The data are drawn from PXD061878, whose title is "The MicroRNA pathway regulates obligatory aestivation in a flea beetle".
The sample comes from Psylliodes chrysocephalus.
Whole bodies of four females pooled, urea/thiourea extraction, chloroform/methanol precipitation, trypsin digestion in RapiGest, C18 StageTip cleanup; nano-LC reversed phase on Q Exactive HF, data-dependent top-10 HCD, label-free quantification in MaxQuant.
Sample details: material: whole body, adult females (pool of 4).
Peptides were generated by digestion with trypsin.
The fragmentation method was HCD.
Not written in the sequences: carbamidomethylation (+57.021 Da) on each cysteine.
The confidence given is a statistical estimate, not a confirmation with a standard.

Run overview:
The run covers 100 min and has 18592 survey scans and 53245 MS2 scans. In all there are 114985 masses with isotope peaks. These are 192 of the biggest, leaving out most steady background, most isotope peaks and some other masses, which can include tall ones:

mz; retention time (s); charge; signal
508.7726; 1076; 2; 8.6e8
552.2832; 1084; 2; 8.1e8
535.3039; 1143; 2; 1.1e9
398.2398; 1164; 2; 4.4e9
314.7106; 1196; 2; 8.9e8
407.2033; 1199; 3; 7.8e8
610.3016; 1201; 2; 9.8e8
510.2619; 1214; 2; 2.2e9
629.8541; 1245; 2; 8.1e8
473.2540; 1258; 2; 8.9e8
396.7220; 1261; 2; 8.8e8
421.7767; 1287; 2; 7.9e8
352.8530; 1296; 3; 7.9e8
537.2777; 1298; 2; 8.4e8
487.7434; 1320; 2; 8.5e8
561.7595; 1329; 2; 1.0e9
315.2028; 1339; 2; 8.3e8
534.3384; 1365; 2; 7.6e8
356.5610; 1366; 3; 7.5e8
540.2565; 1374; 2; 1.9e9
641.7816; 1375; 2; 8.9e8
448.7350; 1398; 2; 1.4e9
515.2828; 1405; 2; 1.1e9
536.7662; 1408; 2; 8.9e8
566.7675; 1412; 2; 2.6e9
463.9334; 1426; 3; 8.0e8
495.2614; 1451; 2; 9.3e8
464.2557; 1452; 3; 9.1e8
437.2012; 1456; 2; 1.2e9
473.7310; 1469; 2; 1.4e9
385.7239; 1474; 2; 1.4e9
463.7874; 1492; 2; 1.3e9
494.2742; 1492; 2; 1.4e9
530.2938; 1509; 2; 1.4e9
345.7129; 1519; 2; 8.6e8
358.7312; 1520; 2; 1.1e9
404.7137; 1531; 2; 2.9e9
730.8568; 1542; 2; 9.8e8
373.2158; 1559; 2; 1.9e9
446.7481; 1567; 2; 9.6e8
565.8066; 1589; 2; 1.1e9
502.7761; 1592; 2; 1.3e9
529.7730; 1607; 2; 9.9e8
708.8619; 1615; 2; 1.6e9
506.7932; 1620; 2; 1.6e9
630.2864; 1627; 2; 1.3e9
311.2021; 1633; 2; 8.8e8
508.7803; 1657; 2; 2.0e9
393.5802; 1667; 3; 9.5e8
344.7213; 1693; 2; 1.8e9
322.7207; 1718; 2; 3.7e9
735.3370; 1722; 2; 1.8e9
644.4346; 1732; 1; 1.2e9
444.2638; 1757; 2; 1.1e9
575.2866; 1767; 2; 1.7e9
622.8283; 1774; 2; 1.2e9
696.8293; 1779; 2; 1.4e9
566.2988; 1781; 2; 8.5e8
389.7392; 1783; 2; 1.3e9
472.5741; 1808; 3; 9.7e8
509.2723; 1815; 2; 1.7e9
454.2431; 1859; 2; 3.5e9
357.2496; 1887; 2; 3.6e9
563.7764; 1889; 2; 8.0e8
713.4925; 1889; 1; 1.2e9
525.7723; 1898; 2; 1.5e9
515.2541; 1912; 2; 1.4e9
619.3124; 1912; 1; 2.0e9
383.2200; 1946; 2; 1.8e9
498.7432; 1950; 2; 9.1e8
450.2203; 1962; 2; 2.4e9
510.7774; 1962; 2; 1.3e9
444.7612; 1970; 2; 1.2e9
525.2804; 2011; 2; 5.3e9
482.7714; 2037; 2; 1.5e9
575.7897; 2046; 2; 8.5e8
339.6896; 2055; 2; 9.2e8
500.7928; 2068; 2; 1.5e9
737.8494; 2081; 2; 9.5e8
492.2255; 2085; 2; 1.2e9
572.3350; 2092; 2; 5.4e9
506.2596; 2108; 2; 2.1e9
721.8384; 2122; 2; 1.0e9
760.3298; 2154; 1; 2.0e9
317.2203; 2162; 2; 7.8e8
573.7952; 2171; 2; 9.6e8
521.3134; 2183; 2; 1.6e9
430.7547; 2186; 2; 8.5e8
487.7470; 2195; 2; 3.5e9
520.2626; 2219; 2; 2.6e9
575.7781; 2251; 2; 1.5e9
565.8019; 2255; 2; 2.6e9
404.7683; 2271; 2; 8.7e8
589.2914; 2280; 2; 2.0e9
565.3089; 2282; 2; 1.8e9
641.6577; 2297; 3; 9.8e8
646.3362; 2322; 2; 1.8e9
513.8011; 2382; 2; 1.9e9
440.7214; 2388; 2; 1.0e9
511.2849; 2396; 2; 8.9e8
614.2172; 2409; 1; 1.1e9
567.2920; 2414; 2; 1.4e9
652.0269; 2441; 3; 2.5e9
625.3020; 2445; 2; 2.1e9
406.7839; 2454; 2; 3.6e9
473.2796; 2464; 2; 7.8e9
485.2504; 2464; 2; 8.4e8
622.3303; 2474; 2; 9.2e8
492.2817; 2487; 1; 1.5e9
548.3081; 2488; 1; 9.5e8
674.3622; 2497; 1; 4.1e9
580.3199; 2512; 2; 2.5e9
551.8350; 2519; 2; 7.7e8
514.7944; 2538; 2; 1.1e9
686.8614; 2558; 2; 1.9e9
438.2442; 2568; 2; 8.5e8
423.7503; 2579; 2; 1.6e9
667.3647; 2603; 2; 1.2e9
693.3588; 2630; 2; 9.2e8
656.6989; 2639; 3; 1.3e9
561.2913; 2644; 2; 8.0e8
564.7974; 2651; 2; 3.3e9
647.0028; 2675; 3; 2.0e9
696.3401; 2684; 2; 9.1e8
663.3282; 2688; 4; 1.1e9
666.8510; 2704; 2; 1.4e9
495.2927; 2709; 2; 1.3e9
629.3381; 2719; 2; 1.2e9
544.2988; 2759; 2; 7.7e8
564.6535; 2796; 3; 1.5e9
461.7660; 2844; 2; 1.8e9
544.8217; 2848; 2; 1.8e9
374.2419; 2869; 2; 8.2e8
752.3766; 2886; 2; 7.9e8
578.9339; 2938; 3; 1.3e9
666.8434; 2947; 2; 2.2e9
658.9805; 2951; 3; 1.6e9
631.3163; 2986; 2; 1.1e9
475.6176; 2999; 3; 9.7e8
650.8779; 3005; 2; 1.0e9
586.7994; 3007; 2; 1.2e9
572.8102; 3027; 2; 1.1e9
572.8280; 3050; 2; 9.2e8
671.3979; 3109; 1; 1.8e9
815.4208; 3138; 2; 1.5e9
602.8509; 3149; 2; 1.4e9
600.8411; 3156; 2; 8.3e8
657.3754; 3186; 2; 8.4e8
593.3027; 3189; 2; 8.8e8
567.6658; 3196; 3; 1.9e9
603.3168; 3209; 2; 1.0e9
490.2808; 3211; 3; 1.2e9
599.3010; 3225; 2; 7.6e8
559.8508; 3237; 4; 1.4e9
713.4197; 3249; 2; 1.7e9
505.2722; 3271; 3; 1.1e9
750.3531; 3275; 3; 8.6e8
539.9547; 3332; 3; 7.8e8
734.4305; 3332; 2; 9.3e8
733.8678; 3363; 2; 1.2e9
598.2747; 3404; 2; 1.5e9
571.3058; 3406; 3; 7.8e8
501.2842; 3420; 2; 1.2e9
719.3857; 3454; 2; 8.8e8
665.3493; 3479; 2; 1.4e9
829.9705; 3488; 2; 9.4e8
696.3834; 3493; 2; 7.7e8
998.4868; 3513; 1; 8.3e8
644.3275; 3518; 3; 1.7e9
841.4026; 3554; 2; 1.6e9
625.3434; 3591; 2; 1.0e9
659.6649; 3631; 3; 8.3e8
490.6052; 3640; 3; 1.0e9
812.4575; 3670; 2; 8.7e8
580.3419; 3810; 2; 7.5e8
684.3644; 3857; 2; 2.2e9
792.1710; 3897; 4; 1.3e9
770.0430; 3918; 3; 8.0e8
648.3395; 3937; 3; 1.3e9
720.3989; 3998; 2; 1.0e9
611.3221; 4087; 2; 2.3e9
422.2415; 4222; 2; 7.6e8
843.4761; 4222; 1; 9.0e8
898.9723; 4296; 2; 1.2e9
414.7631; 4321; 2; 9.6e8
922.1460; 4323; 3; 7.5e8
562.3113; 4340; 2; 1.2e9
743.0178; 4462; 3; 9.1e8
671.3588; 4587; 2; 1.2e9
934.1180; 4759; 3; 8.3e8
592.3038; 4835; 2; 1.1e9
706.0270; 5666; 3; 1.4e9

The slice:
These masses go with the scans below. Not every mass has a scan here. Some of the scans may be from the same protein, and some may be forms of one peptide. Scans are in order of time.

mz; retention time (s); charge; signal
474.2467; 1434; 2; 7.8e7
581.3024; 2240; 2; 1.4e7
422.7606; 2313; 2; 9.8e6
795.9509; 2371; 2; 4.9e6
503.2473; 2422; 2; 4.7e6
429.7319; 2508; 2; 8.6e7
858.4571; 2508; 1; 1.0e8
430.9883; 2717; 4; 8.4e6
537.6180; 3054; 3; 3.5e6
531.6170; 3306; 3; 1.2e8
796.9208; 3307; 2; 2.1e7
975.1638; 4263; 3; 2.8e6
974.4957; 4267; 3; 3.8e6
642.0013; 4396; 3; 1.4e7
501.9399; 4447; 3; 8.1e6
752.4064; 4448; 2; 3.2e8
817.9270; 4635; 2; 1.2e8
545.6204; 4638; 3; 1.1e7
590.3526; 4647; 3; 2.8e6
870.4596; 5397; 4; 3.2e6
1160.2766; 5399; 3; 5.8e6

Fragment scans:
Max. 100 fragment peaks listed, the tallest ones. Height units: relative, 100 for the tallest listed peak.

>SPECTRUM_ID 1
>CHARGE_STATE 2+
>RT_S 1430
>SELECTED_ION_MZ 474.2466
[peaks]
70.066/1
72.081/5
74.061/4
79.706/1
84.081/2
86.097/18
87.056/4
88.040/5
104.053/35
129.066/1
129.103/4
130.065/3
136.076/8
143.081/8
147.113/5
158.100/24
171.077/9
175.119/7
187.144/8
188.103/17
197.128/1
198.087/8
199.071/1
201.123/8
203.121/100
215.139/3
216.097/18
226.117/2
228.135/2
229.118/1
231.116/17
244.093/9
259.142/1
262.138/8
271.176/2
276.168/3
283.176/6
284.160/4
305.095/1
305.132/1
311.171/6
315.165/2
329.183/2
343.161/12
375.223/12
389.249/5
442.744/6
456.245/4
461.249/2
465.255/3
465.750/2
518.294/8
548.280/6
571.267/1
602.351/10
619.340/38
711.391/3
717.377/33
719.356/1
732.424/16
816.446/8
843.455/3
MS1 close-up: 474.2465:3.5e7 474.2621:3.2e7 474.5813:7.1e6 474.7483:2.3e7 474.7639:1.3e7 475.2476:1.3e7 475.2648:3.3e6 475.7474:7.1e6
Assigned peaks: 72.08 = immonium V, 84.08 = immonium K-NH3, 86.10 = immonium L/I, 88.04 = immonium D, 104.05 = immonium M, 129.07 = internal GA, 129.10 = y1-H2O, 147.11 = y1, 201.12 = internal LD-CO, 203.12 = a2, 228.14 = internal GAV, 229.12 = internal LD, 231.12 = b2, 244.09 = internal DGA, 262.14 = y2, 343.16 = internal VDGA, 375.22 = y3, 602.35 = y6, 717.38 = y7, 816.45 = y8
First choice: MVDGAVLDK (near certain)
Probably co-isolated: NTITELTR (2+), giving 175.12 = y1, 216.10 = b2, 276.17 = y2, 329.18 = b3, 389.25 = y3, 518.29 = y4, 619.34 = y5, 732.42 = y6

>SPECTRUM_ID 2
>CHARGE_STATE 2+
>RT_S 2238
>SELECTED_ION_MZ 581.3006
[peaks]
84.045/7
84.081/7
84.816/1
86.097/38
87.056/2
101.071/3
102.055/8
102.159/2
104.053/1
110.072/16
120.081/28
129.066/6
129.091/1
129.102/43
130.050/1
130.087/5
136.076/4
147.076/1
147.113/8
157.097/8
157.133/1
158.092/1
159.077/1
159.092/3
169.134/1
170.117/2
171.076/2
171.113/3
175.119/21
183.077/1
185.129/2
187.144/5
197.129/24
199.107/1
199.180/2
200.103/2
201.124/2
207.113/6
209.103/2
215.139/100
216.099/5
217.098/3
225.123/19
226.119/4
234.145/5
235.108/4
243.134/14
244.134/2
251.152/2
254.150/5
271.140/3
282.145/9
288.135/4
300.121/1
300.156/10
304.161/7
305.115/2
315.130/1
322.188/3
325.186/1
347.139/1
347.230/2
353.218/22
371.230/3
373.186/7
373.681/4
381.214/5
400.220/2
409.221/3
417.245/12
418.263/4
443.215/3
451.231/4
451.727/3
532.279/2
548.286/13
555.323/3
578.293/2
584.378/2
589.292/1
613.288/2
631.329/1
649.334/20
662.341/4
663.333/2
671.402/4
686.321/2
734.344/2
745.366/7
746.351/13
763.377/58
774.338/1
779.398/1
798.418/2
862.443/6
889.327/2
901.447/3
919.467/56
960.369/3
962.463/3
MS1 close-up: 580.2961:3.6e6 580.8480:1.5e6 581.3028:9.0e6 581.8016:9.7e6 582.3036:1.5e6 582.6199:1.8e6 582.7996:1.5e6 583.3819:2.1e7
Assigned peaks: 84.05 = immonium E-H2O, 86.10 = immonium L/I, 87.06 = immonium N, 102.06 = a1, 104.05 = immonium M, 129.10 = internal GV-CO, 157.10 = internal GV, 158.09 = y1-NH3, 171.11 = internal IG, 175.12 = y1, 215.14 = a2, 216.10 = internal NT, 225.12 = b2-H2O, 243.13 = b2, 271.14 = internal GVN, 282.15 = b3-H2O, 300.16 = b3, 304.16 = y2, 347.14 = internal NTM, 373.19 = y6-H2O++, 373.68 = y6-NH3++, 381.21 = b4-H2O, 400.22 = y3-NH3, 417.25 = y3, 451.23 = y8-H2O++, 451.73 = y8-NH3++, 548.29 = y4, 631.33 = y5-H2O, 649.33 = y5, 746.35 = y6-NH3, 763.38 = y6, 862.44 = y7, 919.47 = y8
First choice: EIGVNTMLER (near certain)

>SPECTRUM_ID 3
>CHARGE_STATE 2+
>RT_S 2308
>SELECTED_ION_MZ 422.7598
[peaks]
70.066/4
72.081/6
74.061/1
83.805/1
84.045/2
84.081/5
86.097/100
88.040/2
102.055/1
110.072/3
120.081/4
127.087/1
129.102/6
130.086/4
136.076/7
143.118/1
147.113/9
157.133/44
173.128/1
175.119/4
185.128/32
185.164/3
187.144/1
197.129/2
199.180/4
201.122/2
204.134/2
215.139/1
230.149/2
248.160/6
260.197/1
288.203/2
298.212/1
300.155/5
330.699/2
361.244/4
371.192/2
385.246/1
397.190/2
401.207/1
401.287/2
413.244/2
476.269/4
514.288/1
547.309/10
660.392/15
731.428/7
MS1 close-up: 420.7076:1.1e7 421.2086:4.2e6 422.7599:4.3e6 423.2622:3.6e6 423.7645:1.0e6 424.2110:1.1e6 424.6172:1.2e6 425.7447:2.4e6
Assigned peaks: 74.06 = immonium T, 84.08 = immonium K-NH3, 86.10 = immonium L/I, 88.04 = immonium D, 129.10 = y1-H2O, 130.09 = y1-NH3, 147.11 = y1, 157.13 = a2, 185.13 = b2, 187.14 = internal LT-CO, 197.13 = internal LT-H2O, 215.14 = internal LT, 230.15 = y2-H2O, 248.16 = y2, 298.21 = b3, 300.16 = internal LAD, 330.70 = y6++, 361.24 = y3, 371.19 = internal ALAD, 476.27 = y4, 547.31 = y5, 660.39 = y6, 731.43 = y7
First choice: LALADLTK (near certain)

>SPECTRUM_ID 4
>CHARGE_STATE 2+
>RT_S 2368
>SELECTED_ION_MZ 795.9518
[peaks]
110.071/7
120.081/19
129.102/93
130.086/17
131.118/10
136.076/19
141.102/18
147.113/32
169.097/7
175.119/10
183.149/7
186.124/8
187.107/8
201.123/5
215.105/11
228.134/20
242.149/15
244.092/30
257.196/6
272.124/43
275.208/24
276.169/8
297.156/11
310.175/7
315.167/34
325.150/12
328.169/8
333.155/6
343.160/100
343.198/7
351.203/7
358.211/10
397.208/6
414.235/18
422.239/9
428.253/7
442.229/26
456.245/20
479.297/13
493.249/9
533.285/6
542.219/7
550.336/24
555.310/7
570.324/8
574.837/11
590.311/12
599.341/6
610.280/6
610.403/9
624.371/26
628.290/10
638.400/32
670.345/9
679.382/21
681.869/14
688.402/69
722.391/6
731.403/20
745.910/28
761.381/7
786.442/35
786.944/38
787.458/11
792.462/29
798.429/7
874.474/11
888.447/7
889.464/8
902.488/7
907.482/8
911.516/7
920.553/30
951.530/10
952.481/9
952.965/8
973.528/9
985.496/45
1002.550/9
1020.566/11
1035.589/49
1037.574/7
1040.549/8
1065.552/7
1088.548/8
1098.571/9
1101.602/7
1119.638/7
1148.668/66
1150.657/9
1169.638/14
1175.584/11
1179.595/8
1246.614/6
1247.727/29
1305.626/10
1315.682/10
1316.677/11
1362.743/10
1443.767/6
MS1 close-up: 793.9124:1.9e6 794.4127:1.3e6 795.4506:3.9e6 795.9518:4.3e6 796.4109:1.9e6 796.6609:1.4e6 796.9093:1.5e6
Assigned peaks: 120.08 = immonium F, 129.10 = y1-H2O, 130.09 = y1-NH3, 147.11 = y1, 187.11 = a2, 215.11 = b2, 228.13 = internal GAV, 244.09 = internal DGA, 257.20 = y2-H2O, 272.12 = b3, 275.21 = y2, 276.17 = internal FK, 315.17 = a4, 325.15 = b4-H2O, 343.16 = b4, 414.24 = a5, 442.23 = b5, 479.30 = y4, 550.34 = y5, 555.31 = b6, 574.84 = y10++, 624.37 = y11++, 670.35 = b7, 679.38 = y6, 688.40 = y13++, 722.39 = b14++, 745.91 = y14++, 786.44 = prec-H2O++, 786.94 = prec-NH3++, 792.46 = y7, 798.43 = b8, 911.52 = b9, 920.55 = y8, 1035.59 = y9, 1040.55 = b10, 1148.67 = y10, 1247.73 = y11, 1315.68 = b13, 1316.68 = b13 isotope, 1443.77 = b14
First choice: VDGAVLDKLEAGFKK at M+1 (near certain)

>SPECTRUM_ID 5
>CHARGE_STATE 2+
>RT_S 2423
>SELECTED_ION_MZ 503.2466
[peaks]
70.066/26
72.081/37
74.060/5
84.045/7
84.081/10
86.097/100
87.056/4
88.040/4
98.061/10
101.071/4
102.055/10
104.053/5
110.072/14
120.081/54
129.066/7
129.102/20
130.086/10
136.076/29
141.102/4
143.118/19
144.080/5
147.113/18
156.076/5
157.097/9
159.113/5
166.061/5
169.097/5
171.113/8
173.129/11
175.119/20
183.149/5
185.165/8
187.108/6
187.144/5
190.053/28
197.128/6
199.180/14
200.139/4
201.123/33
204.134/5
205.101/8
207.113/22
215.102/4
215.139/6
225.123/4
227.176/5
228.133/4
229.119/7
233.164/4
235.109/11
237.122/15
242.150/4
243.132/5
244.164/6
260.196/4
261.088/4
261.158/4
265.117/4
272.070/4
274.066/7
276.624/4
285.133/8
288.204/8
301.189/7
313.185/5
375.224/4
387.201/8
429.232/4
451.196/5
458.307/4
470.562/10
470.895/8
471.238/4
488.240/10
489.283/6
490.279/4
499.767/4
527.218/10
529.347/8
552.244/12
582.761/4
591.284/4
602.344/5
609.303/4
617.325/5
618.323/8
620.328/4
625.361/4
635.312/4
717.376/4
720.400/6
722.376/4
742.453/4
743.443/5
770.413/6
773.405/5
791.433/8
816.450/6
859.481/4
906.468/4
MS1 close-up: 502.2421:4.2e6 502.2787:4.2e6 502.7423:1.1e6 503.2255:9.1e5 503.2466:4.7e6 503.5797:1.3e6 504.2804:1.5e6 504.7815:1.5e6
Against scan 1, this peptide measures about 58.00 Da heavier. The peaks in common include that scan's y1, y3, y6, y7 and y8.
Assigned peaks: 72.08 = immonium V, 84.08 = immonium K-NH3, 86.10 = immonium L/I, 88.04 = immonium D, 104.05 = immonium M, 129.10 = y1-H2O, 130.09 = y1-NH3, 147.11 = y1, 190.05 = b1, 225.12 = b2-CH4SO, 228.13 = internal GAV, 375.22 = y3, 602.34 = y6, 717.38 = y7, 816.45 = y8
First choice: (ac)-M(ox)VDGAVLDK (very likely)

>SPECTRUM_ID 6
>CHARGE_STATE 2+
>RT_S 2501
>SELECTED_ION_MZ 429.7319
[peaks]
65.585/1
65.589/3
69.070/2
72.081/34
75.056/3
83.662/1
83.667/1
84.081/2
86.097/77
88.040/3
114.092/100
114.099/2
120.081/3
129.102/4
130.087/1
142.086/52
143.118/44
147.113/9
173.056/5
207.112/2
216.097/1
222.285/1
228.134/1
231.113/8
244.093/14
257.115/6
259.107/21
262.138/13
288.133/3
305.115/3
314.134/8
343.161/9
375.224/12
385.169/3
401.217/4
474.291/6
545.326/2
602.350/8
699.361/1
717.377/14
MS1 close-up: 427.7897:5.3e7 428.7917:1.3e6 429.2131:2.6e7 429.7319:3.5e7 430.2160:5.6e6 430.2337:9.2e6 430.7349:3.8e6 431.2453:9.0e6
Against scan 1, this peptide measures about 89.03 Da lighter. The peaks in common include scan 1's y1, y2, y3, y6 and y7. Moved by the same mass: that scan's b2 to 142.09 (b1 here).
Assigned peaks: 72.08 = immonium V, 84.08 = immonium K-NH3, 86.10 = immonium L/I, 88.04 = immonium D, 114.09 = a1, 129.10 = y1-H2O, 130.09 = y1-NH3, 142.09 = b1, 147.11 = y1, 173.06 = internal DG, 228.13 = internal GAV, 244.09 = internal DGA, 257.12 = b2, 262.14 = y2, 314.13 = b3, 343.16 = internal DGAV, 375.22 = y3, 385.17 = b4, 474.29 = y4, 545.33 = y5, 602.35 = y6, 699.36 = y7-H2O, 717.38 = y7
First choice: (ac)-VDGAVLDK (near certain)

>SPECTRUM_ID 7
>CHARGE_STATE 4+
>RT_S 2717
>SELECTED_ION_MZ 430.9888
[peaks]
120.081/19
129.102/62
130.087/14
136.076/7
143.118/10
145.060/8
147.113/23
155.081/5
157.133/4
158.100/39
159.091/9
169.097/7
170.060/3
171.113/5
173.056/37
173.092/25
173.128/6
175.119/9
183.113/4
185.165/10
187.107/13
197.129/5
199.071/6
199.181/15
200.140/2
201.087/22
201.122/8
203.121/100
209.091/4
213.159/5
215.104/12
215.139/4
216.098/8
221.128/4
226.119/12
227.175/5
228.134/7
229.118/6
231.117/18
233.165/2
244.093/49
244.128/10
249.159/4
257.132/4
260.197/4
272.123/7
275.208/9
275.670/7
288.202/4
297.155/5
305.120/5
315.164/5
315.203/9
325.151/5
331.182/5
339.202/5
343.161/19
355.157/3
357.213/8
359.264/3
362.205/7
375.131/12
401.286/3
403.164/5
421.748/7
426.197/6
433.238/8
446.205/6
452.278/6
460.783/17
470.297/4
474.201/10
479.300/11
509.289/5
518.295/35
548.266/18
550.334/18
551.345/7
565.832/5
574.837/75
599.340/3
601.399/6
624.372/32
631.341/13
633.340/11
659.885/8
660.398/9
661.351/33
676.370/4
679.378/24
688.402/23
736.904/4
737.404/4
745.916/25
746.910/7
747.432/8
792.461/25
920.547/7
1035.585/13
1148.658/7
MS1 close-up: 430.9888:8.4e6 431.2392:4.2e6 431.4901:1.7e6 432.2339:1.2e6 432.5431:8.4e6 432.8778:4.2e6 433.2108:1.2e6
Relative to scan 1, this peptide measures about 773.45 Da heavier. The peaks in common include scan 1's b2 and y1. Shifted by that mass: that scan's y2 to 1035.59 (y9 here), y3 to 1148.66 (y10 here).
Assigned peaks: 120.08 = immonium F, 129.10 = y1-H2O, 130.09 = y1-NH3, 143.12 = internal AV-CO, 145.06 = internal DG-CO, 147.11 = y1, 171.11 = internal AV, 173.06 = internal DG, 173.09 = internal EA-CO, 185.17 = internal VL-CO, 187.11 = internal VD-CO, 201.09 = internal EA, 201.12 = internal LD-CO, 203.12 = a2, 213.16 = internal VL, 215.10 = internal VD, 228.13 = internal GAV, 229.12 = internal LD, 231.12 = b2, 244.09 = internal DGA, 244.13 = internal DK, 272.12 = internal VDG, 275.21 = y2, 275.67 = y5++, 331.18 = y6-H2O++, 343.16 = internal VDGA, 357.21 = internal LDK, 403.16 = b4, 446.21 = a5, 460.78 = y8++, 470.30 = internal LDKL, 474.20 = b5, 479.30 = y4, 509.29 = y9-H2O++, 518.30 = y9++, 550.33 = y5, 565.83 = y10-H2O++, 574.84 = y10++, 624.37 = y11++, 659.89 = y12++, 679.38 = y6, 688.40 = y13++, 736.90 = y14-H2O++, 737.40 = y14-NH3++, 745.92 = y14++, 792.46 = y7, 920.55 = y8, 1035.59 = y9, 1148.66 = y10
First choice: MVDGAVLDKLEAGFKK (near certain)

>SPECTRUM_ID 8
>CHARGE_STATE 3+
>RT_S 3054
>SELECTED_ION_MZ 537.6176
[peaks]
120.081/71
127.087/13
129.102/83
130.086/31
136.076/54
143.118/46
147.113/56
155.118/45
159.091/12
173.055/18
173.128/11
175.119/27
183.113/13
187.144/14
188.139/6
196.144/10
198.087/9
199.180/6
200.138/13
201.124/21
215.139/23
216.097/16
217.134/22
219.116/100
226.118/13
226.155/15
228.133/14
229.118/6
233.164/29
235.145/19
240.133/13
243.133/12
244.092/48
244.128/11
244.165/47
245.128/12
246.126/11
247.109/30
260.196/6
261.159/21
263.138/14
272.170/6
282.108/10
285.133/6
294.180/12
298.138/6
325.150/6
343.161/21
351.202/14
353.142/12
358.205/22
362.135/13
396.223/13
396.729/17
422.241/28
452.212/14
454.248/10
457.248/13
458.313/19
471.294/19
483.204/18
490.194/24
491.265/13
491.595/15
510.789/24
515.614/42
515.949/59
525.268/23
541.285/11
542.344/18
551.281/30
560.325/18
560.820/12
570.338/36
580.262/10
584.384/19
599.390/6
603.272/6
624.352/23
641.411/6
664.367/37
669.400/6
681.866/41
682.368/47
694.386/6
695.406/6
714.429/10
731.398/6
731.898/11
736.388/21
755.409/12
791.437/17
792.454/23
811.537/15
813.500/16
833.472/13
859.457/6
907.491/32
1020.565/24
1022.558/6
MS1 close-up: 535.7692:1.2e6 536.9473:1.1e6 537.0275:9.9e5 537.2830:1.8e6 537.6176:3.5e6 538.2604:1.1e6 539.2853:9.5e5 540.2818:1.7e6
Assigned peaks: 120.08 = immonium F, 129.10 = y1-H2O, 130.09 = y1-NH3, 147.11 = y1, 183.11 = b2-CH4SO, 219.12 = a2, 228.13 = internal GAV, 244.09 = internal DGA, 247.11 = b2, 294.18 = y2, 298.14 = b3-CH4SO, 343.16 = internal VDGA, 351.20 = y3, 362.14 = b3, 396.73 = y7++, 422.24 = y4, 454.25 = y8++, 490.19 = b5, 510.79 = y9++, 515.61 = prec-CH4SO+++, 515.95 = prec-CH4SO+++ isotope, 525.27 = b6-CH4SO, 551.28 = y5, 560.33 = y10++, 624.35 = y12++, 664.37 = y6, 681.87 = y13++, 682.37 = y13++ isotope, 731.40 = y14++, 731.90 = y14++ isotope, 792.45 = y7, 907.49 = y8, 1020.57 = y9
First choice: M(ox)VDGAVLDKLEAGFK at M+2 (near certain)

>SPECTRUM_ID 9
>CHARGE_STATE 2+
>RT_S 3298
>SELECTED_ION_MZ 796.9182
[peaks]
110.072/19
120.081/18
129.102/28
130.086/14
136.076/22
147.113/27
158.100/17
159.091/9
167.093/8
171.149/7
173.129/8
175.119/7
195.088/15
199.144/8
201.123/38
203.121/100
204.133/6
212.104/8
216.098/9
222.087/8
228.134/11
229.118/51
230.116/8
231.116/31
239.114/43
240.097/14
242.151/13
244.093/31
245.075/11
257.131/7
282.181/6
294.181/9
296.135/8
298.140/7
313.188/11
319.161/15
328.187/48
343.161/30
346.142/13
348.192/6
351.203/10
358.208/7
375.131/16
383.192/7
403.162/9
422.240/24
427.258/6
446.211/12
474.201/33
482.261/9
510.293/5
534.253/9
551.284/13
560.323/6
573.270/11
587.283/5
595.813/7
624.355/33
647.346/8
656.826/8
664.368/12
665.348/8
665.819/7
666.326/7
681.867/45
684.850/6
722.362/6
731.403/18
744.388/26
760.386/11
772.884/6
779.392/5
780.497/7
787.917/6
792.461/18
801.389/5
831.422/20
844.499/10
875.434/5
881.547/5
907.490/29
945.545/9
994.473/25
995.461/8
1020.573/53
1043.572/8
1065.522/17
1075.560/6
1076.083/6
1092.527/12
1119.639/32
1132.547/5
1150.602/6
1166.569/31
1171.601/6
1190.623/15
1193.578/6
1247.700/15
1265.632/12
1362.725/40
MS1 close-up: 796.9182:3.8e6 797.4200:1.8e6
Against scan 7, the neutral mass is about 128.10 Da lighter. The peaks in common include that scan's b2, b4, b5 and y1. Moved by the same mass: that scan's y4 to 351.20 (y3 here), y5 to 422.24 (y4 here), y6 to 551.28 (y5 here), y7 to 664.37 (y6 here), y8 to 792.46 (y7 here).
Assigned peaks: 120.08 = immonium F, 129.10 = y1-H2O, 130.09 = y1-NH3, 147.11 = y1, 201.12 = internal LD-CO, 203.12 = a2, 228.13 = internal GAV, 229.12 = internal LD, 231.12 = b2, 244.09 = internal DGA, 294.18 = y2, 328.19 = internal VLD, 343.16 = internal VDGA, 346.14 = b3, 351.20 = y3, 403.16 = b4, 422.24 = y4, 474.20 = b5, 534.25 = y5-NH3, 551.28 = y5, 560.32 = y10++, 573.27 = b6, 624.36 = y12++, 647.35 = y6-NH3, 664.37 = y6, 681.87 = y13++, 731.40 = y14++, 787.92 = prec-H2O++, 792.46 = y7, 907.49 = y8, 1020.57 = y9, 1119.64 = y10, 1171.60 = b11, 1247.70 = y12, 1362.73 = y13
First choice: MVDGAVLDKLEAGFK (near certain)

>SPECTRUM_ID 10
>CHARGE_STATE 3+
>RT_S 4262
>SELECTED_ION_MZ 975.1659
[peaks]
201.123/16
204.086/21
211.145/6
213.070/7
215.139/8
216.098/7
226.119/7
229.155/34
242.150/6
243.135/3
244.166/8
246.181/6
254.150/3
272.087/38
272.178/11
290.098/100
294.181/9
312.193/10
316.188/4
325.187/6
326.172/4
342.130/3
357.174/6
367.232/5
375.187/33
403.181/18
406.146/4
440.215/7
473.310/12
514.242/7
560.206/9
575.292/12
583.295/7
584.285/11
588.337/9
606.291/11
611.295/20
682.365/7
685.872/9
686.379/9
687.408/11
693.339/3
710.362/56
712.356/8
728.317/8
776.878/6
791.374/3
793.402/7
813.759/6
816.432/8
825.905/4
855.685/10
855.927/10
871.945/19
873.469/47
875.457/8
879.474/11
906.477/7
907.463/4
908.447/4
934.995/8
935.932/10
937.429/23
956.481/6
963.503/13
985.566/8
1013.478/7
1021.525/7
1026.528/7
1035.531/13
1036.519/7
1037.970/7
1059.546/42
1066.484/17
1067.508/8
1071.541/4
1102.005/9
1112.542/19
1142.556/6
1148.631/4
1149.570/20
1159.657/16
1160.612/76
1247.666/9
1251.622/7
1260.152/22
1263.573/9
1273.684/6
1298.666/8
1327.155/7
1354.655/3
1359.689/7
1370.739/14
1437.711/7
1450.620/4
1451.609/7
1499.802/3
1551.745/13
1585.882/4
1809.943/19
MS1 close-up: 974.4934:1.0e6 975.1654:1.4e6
Assigned peaks: 211.15 = internal IP, 215.14 = internal IT, 229.16 = y2-NH3, 246.18 = y2, 272.09 = b3-H2O, 290.10 = b3, 294.18 = internal PIT-H2O, 312.19 = internal PIT, 325.19 = internal NPI, 326.17 = internal DIP, 375.19 = a4, 403.18 = b4, 440.22 = internal PVEN, 473.31 = y4, 514.24 = internal VYNH, 588.34 = y5, 611.30 = internal PVYNH, 685.87 = y12++, 686.38 = y12++ isotope, 687.41 = y6, 710.36 = b13-H2O++, 873.47 = y8, 1013.48 = b9, 1059.55 = y9, 1071.54 = y19-H2O++, 1112.54 = b10, 1160.61 = y10, 1251.62 = y22-NH3++, 1260.15 = y22++, 1273.68 = y11, 1370.74 = y12, 1437.71 = b13, 1551.75 = b14, 1809.94 = y16
First choice: SSDIPVYNHVPVENPITWGEVDNLVK at M+2 (near certain)

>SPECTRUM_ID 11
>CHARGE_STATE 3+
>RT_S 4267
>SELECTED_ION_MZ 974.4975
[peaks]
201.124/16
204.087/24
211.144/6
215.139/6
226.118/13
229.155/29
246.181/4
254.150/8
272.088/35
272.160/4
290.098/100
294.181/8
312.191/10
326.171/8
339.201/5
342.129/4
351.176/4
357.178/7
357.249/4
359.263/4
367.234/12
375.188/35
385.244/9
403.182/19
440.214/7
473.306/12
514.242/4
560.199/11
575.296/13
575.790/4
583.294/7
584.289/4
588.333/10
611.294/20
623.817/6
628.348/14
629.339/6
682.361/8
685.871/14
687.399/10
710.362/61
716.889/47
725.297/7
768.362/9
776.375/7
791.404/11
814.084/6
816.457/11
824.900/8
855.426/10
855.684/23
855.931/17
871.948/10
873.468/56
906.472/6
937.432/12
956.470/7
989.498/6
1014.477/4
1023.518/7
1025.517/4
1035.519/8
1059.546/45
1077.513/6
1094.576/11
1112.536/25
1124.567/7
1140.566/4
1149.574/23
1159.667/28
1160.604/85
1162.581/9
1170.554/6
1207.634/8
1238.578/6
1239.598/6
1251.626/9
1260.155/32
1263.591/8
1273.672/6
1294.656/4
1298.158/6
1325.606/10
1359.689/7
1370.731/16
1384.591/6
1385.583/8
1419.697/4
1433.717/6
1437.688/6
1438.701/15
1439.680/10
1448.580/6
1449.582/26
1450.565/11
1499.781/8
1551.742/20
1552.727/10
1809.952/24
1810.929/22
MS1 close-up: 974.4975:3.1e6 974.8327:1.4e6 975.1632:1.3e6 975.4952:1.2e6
Assigned peaks: 211.14 = internal IP, 215.14 = internal IT, 229.16 = y2-NH3, 246.18 = y2, 272.09 = b3-H2O, 290.10 = b3, 294.18 = internal PIT-H2O, 312.19 = internal PIT, 326.17 = internal DIP, 351.18 = internal NHV, 359.26 = y3, 375.19 = a4, 403.18 = b4, 440.21 = internal PVEN, 473.31 = y4, 514.24 = internal VYNH, 588.33 = y5, 611.29 = internal PVYNH, 628.35 = y11-H2O++, 685.87 = y12++, 687.40 = y6, 710.36 = internal PVYNHV, 776.38 = b14++, 816.46 = y7, 824.90 = b15++, 873.47 = y8, 1059.55 = y9, 1112.54 = b10, 1160.60 = y10, 1251.63 = y22-NH3++, 1260.16 = y22++, 1273.67 = y11, 1370.73 = y12, 1419.70 = b13-H2O, 1437.69 = b13, 1551.74 = b14, 1809.95 = y16
First choice: SSDIPVYNHVPVENPITWGEVDNLVK (near certain)

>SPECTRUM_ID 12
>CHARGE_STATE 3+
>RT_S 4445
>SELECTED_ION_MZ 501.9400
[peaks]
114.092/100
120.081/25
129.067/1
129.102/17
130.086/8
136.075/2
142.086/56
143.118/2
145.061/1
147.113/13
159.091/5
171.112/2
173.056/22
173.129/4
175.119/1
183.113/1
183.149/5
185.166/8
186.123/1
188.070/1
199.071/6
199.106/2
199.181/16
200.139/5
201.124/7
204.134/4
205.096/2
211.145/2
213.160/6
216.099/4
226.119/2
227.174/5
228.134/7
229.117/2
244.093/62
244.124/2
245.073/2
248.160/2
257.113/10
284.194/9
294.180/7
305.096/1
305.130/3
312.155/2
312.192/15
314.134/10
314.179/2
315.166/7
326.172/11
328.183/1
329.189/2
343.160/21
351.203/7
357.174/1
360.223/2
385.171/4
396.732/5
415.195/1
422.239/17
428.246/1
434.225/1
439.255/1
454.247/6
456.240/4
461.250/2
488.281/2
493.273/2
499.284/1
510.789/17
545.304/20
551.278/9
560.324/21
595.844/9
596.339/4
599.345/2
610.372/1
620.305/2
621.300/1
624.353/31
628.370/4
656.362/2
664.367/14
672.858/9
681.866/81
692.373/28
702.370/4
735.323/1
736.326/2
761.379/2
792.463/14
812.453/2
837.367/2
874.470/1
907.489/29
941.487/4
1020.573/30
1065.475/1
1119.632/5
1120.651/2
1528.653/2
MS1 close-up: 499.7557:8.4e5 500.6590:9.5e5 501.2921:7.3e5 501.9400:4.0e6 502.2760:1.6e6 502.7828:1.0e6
Relative to scan 6, this peptide measures about 645.35 Da heavier. Shared peaks include that scan's b1, b2, b3, b4 and y1. Moved by the same mass: that scan's y2 to 907.49 (y8 here), y3 to 1020.57 (y9 here), y4 to 1119.63 (y10 here).
Assigned peaks: 114.09 = a1, 120.08 = immonium F, 129.07 = internal GA, 129.10 = y1-H2O, 130.09 = y1-NH3, 142.09 = b1, 143.12 = internal AV-CO, 145.06 = internal DG-CO, 147.11 = y1, 171.11 = internal AV, 173.06 = internal DG, 185.17 = internal VL-CO, 205.10 = internal GF, 213.16 = internal VL, 228.13 = internal GAV, 229.12 = a2, 244.09 = internal DGA, 257.11 = b2, 284.19 = internal AVL, 294.18 = y2, 314.13 = b3, 328.18 = internal VLD, 343.16 = internal DGAV, 351.20 = y3, 357.17 = a4, 385.17 = b4, 396.73 = y7++, 422.24 = y4, 454.25 = y8++, 510.79 = y9++, 551.28 = y5, 560.32 = y10++, 595.84 = y11++, 624.35 = y12++, 664.37 = y6, 672.86 = y13-H2O++, 681.87 = y13++, 792.46 = y7, 907.49 = y8, 1020.57 = y9, 1119.63 = y10
First choice: (ac)-VDGAVLDKLEAGFK (near certain)

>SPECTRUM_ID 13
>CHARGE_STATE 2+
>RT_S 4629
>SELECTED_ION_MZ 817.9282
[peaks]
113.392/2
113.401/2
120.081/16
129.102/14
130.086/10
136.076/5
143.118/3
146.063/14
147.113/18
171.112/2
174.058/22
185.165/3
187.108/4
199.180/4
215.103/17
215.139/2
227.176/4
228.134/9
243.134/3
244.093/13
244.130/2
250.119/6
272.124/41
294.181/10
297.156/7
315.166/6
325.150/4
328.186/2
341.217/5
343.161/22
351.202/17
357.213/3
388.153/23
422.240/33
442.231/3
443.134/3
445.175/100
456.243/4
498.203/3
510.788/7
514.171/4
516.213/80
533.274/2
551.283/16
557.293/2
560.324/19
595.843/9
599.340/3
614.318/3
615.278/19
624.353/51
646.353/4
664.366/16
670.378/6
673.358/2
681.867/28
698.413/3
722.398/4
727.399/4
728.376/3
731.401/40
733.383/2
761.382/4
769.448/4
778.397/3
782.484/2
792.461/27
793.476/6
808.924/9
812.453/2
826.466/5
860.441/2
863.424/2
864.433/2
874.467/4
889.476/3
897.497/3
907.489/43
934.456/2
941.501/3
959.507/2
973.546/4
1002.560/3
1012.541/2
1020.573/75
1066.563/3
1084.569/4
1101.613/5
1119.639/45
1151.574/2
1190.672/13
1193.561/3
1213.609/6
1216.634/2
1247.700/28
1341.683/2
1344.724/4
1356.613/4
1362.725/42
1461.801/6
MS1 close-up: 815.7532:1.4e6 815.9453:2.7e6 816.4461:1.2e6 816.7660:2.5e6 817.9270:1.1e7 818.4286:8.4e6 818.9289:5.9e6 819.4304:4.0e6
Relative to scan 9, the neutral mass is about 42.02 Da heavier. Shared peaks include that scan's y9, y10, y10++, y12, y12++, y13, y13++ and y14++. Moved by the same mass: scan 9's b3 to 388.15, b4 to 445.18, b5 to 516.21, b6 to 615.28, b11 to 1213.61.
Assigned peaks: 120.08 = immonium F, 129.10 = y1-H2O, 130.09 = y1-NH3, 143.12 = internal AV-CO, 146.06 = a1, 147.11 = y1, 171.11 = internal AV, 174.06 = b1, 187.11 = internal VD-CO, 215.10 = internal VD, 215.14 = internal LE-CO, 228.13 = internal GAV, 243.13 = internal LE, 244.09 = internal DGA, 244.13 = internal DK, 272.12 = internal VDG, 294.18 = y2, 328.19 = internal VLD, 341.22 = internal GAVL, 343.16 = internal VDGA, 351.20 = y3, 357.21 = internal LDK, 388.15 = b3, 422.24 = y4, 445.18 = b4, 498.20 = b5-H2O, 510.79 = y9++, 516.21 = b5, 533.27 = y5-H2O, 551.28 = y5, 560.32 = y10++, 595.84 = y11++, 615.28 = b6, 624.35 = y12++, 646.35 = y6-H2O, 664.37 = y6, 673.36 = y13-NH3++, 681.87 = y13++, 722.40 = y14-H2O++, 731.40 = y14++, 792.46 = y7, 808.92 = prec-H2O++, 889.48 = y8-H2O, 907.49 = y8, 1002.56 = y9-H2O, 1020.57 = y9, 1066.56 = b10-H2O, 1084.57 = b10, 1119.64 = y10, 1190.67 = y11, 1213.61 = b11, 1247.70 = y12, 1341.68 = b13, 1344.72 = y13-H2O, 1362.73 = y13, 1461.80 = y14
First choice: (ac)-MVDGAVLDKLEAGFK (near certain)

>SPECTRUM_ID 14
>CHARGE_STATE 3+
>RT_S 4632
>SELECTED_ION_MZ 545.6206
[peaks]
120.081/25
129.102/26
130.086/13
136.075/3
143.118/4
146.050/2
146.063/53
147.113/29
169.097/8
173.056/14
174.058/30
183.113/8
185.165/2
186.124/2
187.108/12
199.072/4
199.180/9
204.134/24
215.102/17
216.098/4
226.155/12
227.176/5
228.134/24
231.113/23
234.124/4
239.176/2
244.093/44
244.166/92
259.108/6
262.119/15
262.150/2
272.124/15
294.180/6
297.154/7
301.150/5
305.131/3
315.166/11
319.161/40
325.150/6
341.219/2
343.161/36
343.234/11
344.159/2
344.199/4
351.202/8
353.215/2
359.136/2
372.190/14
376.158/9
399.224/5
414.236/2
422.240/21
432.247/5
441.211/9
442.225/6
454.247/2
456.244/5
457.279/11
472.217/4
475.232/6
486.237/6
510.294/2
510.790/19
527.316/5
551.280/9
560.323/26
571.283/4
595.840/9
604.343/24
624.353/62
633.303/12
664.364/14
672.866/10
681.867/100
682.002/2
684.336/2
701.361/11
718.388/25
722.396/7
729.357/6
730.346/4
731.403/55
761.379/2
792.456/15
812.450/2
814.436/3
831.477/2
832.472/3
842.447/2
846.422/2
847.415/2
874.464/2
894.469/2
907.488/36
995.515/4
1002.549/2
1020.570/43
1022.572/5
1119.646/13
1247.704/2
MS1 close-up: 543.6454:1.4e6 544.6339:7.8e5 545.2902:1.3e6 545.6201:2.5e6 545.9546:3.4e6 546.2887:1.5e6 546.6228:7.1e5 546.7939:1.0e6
The same neutral mass as scan 13, in a different charge state and at about the same time. Shared peaks include that scan's y9++, y10, y10++, y11++, y12, y12++, y13++ and y14++.
Assigned peaks: 120.08 = immonium F, 129.10 = y1-H2O, 130.09 = y1-NH3, 146.06 = a1, 147.11 = y1, 173.06 = internal DG, 174.06 = b1, 187.11 = internal VD-CO, 215.10 = internal VD, 228.13 = internal GAV, 244.09 = internal DGA, 272.12 = internal VDG, 294.18 = y2, 341.22 = internal GAVL, 343.16 = internal VDGA, 351.20 = y3, 399.22 = internal AVLD, 422.24 = y4, 454.25 = y8++, 510.79 = y9++, 551.28 = y5, 560.32 = y10++, 595.84 = y11++, 624.35 = y12++, 664.36 = y6, 672.87 = y13-H2O++, 681.87 = y13++, 722.40 = y14-H2O++, 731.40 = y14++, 792.46 = y7, 907.49 = y8, 1020.57 = y9, 1119.65 = y10, 1247.70 = y12
First choice: (ac)-MVDGAVLDKLEAGFK (near certain)

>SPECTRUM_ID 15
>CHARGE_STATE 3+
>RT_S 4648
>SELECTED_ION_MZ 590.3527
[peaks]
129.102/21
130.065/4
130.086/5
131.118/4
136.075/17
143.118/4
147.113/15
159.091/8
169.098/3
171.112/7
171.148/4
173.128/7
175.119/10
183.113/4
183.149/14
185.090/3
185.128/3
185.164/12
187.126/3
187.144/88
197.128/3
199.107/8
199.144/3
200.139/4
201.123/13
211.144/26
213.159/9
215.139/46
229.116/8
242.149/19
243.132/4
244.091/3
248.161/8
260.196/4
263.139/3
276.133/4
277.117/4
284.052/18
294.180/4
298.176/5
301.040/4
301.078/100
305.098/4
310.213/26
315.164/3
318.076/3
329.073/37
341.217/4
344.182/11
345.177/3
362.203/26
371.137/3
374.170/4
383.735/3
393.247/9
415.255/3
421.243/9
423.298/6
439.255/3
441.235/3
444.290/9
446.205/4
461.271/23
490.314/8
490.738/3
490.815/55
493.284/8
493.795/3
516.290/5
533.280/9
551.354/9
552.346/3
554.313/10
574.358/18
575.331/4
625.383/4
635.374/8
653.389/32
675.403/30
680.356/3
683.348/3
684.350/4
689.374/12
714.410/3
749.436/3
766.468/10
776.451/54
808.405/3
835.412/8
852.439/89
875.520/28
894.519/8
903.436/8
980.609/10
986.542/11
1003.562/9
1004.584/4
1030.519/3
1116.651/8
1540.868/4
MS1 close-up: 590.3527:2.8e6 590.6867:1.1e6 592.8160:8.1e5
Assigned peaks: 129.10 = y1-H2O, 130.09 = y1-NH3, 147.11 = y1, 187.14 = a2, 197.13 = b2-H2O, 215.14 = b2, 248.16 = y2, 310.21 = internal PLV, 315.16 = internal VNT, 341.22 = internal VLQ, 344.18 = b3, 345.18 = y3-NH3, 362.20 = y3, 415.26 = internal VTTL, 423.30 = internal PLVL, 439.26 = internal EPLV, 441.24 = b4, 461.27 = y4, 493.28 = y9-H2O++, 551.35 = internal PLVLQ, 554.31 = b5, 574.36 = y5, 635.37 = b6-H2O, 653.39 = b6, 675.40 = y6, 766.47 = b7, 776.45 = y7, 875.52 = y8, 894.52 = b8, 986.54 = y9-NH3, 1003.56 = y9, 1116.65 = y10
First choice: TLEPLVLQVTTLVNTK (near certain)

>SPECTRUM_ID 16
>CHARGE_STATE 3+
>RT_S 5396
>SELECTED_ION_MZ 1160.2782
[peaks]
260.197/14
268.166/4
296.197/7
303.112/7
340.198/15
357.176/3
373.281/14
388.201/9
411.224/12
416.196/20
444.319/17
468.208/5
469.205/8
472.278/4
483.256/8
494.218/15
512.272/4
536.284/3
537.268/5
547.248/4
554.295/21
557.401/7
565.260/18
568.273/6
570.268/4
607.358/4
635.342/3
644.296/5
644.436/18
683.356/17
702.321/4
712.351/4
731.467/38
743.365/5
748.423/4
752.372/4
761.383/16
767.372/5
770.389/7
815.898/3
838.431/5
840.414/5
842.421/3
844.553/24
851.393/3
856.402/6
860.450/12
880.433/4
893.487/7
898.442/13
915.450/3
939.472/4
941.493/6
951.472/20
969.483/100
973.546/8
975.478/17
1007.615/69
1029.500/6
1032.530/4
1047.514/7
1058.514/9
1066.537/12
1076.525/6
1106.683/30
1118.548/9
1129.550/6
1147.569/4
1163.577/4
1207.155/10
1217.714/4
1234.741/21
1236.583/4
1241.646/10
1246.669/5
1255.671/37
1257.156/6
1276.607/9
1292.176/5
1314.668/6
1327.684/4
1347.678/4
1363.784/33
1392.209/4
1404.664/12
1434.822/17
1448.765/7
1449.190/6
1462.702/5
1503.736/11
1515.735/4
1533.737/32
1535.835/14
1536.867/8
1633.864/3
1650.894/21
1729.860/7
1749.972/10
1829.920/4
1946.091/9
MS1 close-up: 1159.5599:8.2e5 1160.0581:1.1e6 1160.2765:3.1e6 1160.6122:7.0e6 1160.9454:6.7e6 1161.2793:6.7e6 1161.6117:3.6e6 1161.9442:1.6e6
Assigned peaks: 260.20 = y2, 268.17 = internal PGL, 296.20 = internal PVV, 303.11 = internal GGGM, 357.18 = internal EQV, 373.28 = y3, 388.20 = a5, 411.22 = internal PVVD, 416.20 = b5, 444.32 = y4, 468.21 = internal PPSDA, 483.26 = internal PGLSQ, 512.27 = internal PVVDT, 554.30 = internal PGLSQA, 557.40 = y5, 565.26 = internal PPPSDA, 570.27 = b7, 644.44 = y6, 683.36 = b8, 731.47 = y7, 752.37 = b9-H2O, 770.39 = b9, 844.55 = y8, 880.43 = b10-H2O, 898.44 = b10, 941.49 = a11, 951.47 = b11-H2O, 969.48 = b11, 973.55 = y18++, 1007.62 = y9, 1066.54 = b12, 1106.68 = y10, 1207.16 = y23++, 1217.71 = y11-NH3, 1234.74 = y11, 1246.67 = y24-H2O++, 1255.67 = y24++, 1347.68 = b15, 1363.78 = y12, 1434.82 = y13, 1462.70 = b16, 1515.74 = b17-H2O, 1533.74 = b17, 1633.86 = y15-NH3, 1650.89 = y15, 1729.86 = b19, 1749.97 = y16, 1946.09 = y18
First choice: LGGGMPGLSQAPPPSDAPVVDTAEQVYISSLALLK (near certain)

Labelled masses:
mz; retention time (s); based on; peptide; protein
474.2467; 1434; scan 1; MVDGAVLDK; arginine kinase (A0A9P0CNS8)
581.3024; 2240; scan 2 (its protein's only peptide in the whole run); EIGVNTMLER; lysozyme (A0A9P0D9C3) (rests on one peptide)
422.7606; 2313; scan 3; LALADLTK; Fatty acyl-CoA reductase (A0A9P0CW07)
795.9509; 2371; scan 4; VDGAVLDKLEAGFKK at M+1; arginine kinase (A0A9P0CNS8)
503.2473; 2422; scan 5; (ac)-M(ox)VDGAVLDK; arginine kinase (A0A9P0CNS8)
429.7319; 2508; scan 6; (ac)-VDGAVLDK; arginine kinase (A0A9P0CNS8)
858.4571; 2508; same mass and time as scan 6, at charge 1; (ac)-VDGAVLDK; arginine kinase (A0A9P0CNS8)
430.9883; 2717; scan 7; MVDGAVLDKLEAGFKK; arginine kinase (A0A9P0CNS8)
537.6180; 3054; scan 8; M(ox)VDGAVLDKLEAGFK at M+2; arginine kinase (A0A9P0CNS8)
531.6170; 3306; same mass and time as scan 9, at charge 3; MVDGAVLDKLEAGFK; arginine kinase (A0A9P0CNS8)
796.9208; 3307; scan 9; MVDGAVLDKLEAGFK; arginine kinase (A0A9P0CNS8)
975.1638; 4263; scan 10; SSDIPVYNHVPVENPITWGEVDNLVK at M+2; Fatty acyl-CoA reductase (A0A9P0CW07)
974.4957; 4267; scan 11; SSDIPVYNHVPVENPITWGEVDNLVK; Fatty acyl-CoA reductase (A0A9P0CW07)
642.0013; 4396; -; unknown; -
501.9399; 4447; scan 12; (ac)-VDGAVLDKLEAGFK; arginine kinase (A0A9P0CNS8)
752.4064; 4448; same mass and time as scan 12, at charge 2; (ac)-VDGAVLDKLEAGFK; arginine kinase (A0A9P0CNS8)
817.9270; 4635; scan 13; (ac)-MVDGAVLDKLEAGFK; arginine kinase (A0A9P0CNS8)
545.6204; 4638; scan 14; (ac)-MVDGAVLDKLEAGFK; arginine kinase (A0A9P0CNS8)
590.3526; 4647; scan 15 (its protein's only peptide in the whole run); TLEPLVLQVTTLVNTK; Catenin alpha (A0A9P0CQ67) (rests on one peptide)
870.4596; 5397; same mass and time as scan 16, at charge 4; LGGGMPGLSQAPPPSDAPVVDTAEQVYISSLALLK; 26S proteasome non-ATPase regulatory subunit 14 (A0A9P0CV26)
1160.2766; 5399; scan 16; LGGGMPGLSQAPPPSDAPVVDTAEQVYISSLALLK; 26S proteasome non-ATPase regulatory subunit 14 (A0A9P0CV26)

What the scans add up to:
- Scans 1, 4, 5, 6, 7, 8, 9, 12, 13 and 14: 6 peptides of arginine kinase (PSYICH_LOCUS4145, A0A9P0CNS8). These scans cover residues 1-16 of its 356 residues.
- Scans 3, 10 and 11: 2 peptides of Fatty acyl-CoA reductase (PSYICH_LOCUS8206, A0A9P0CW07). These scans cover residues 267-274 and 302-327 of its 494 residues.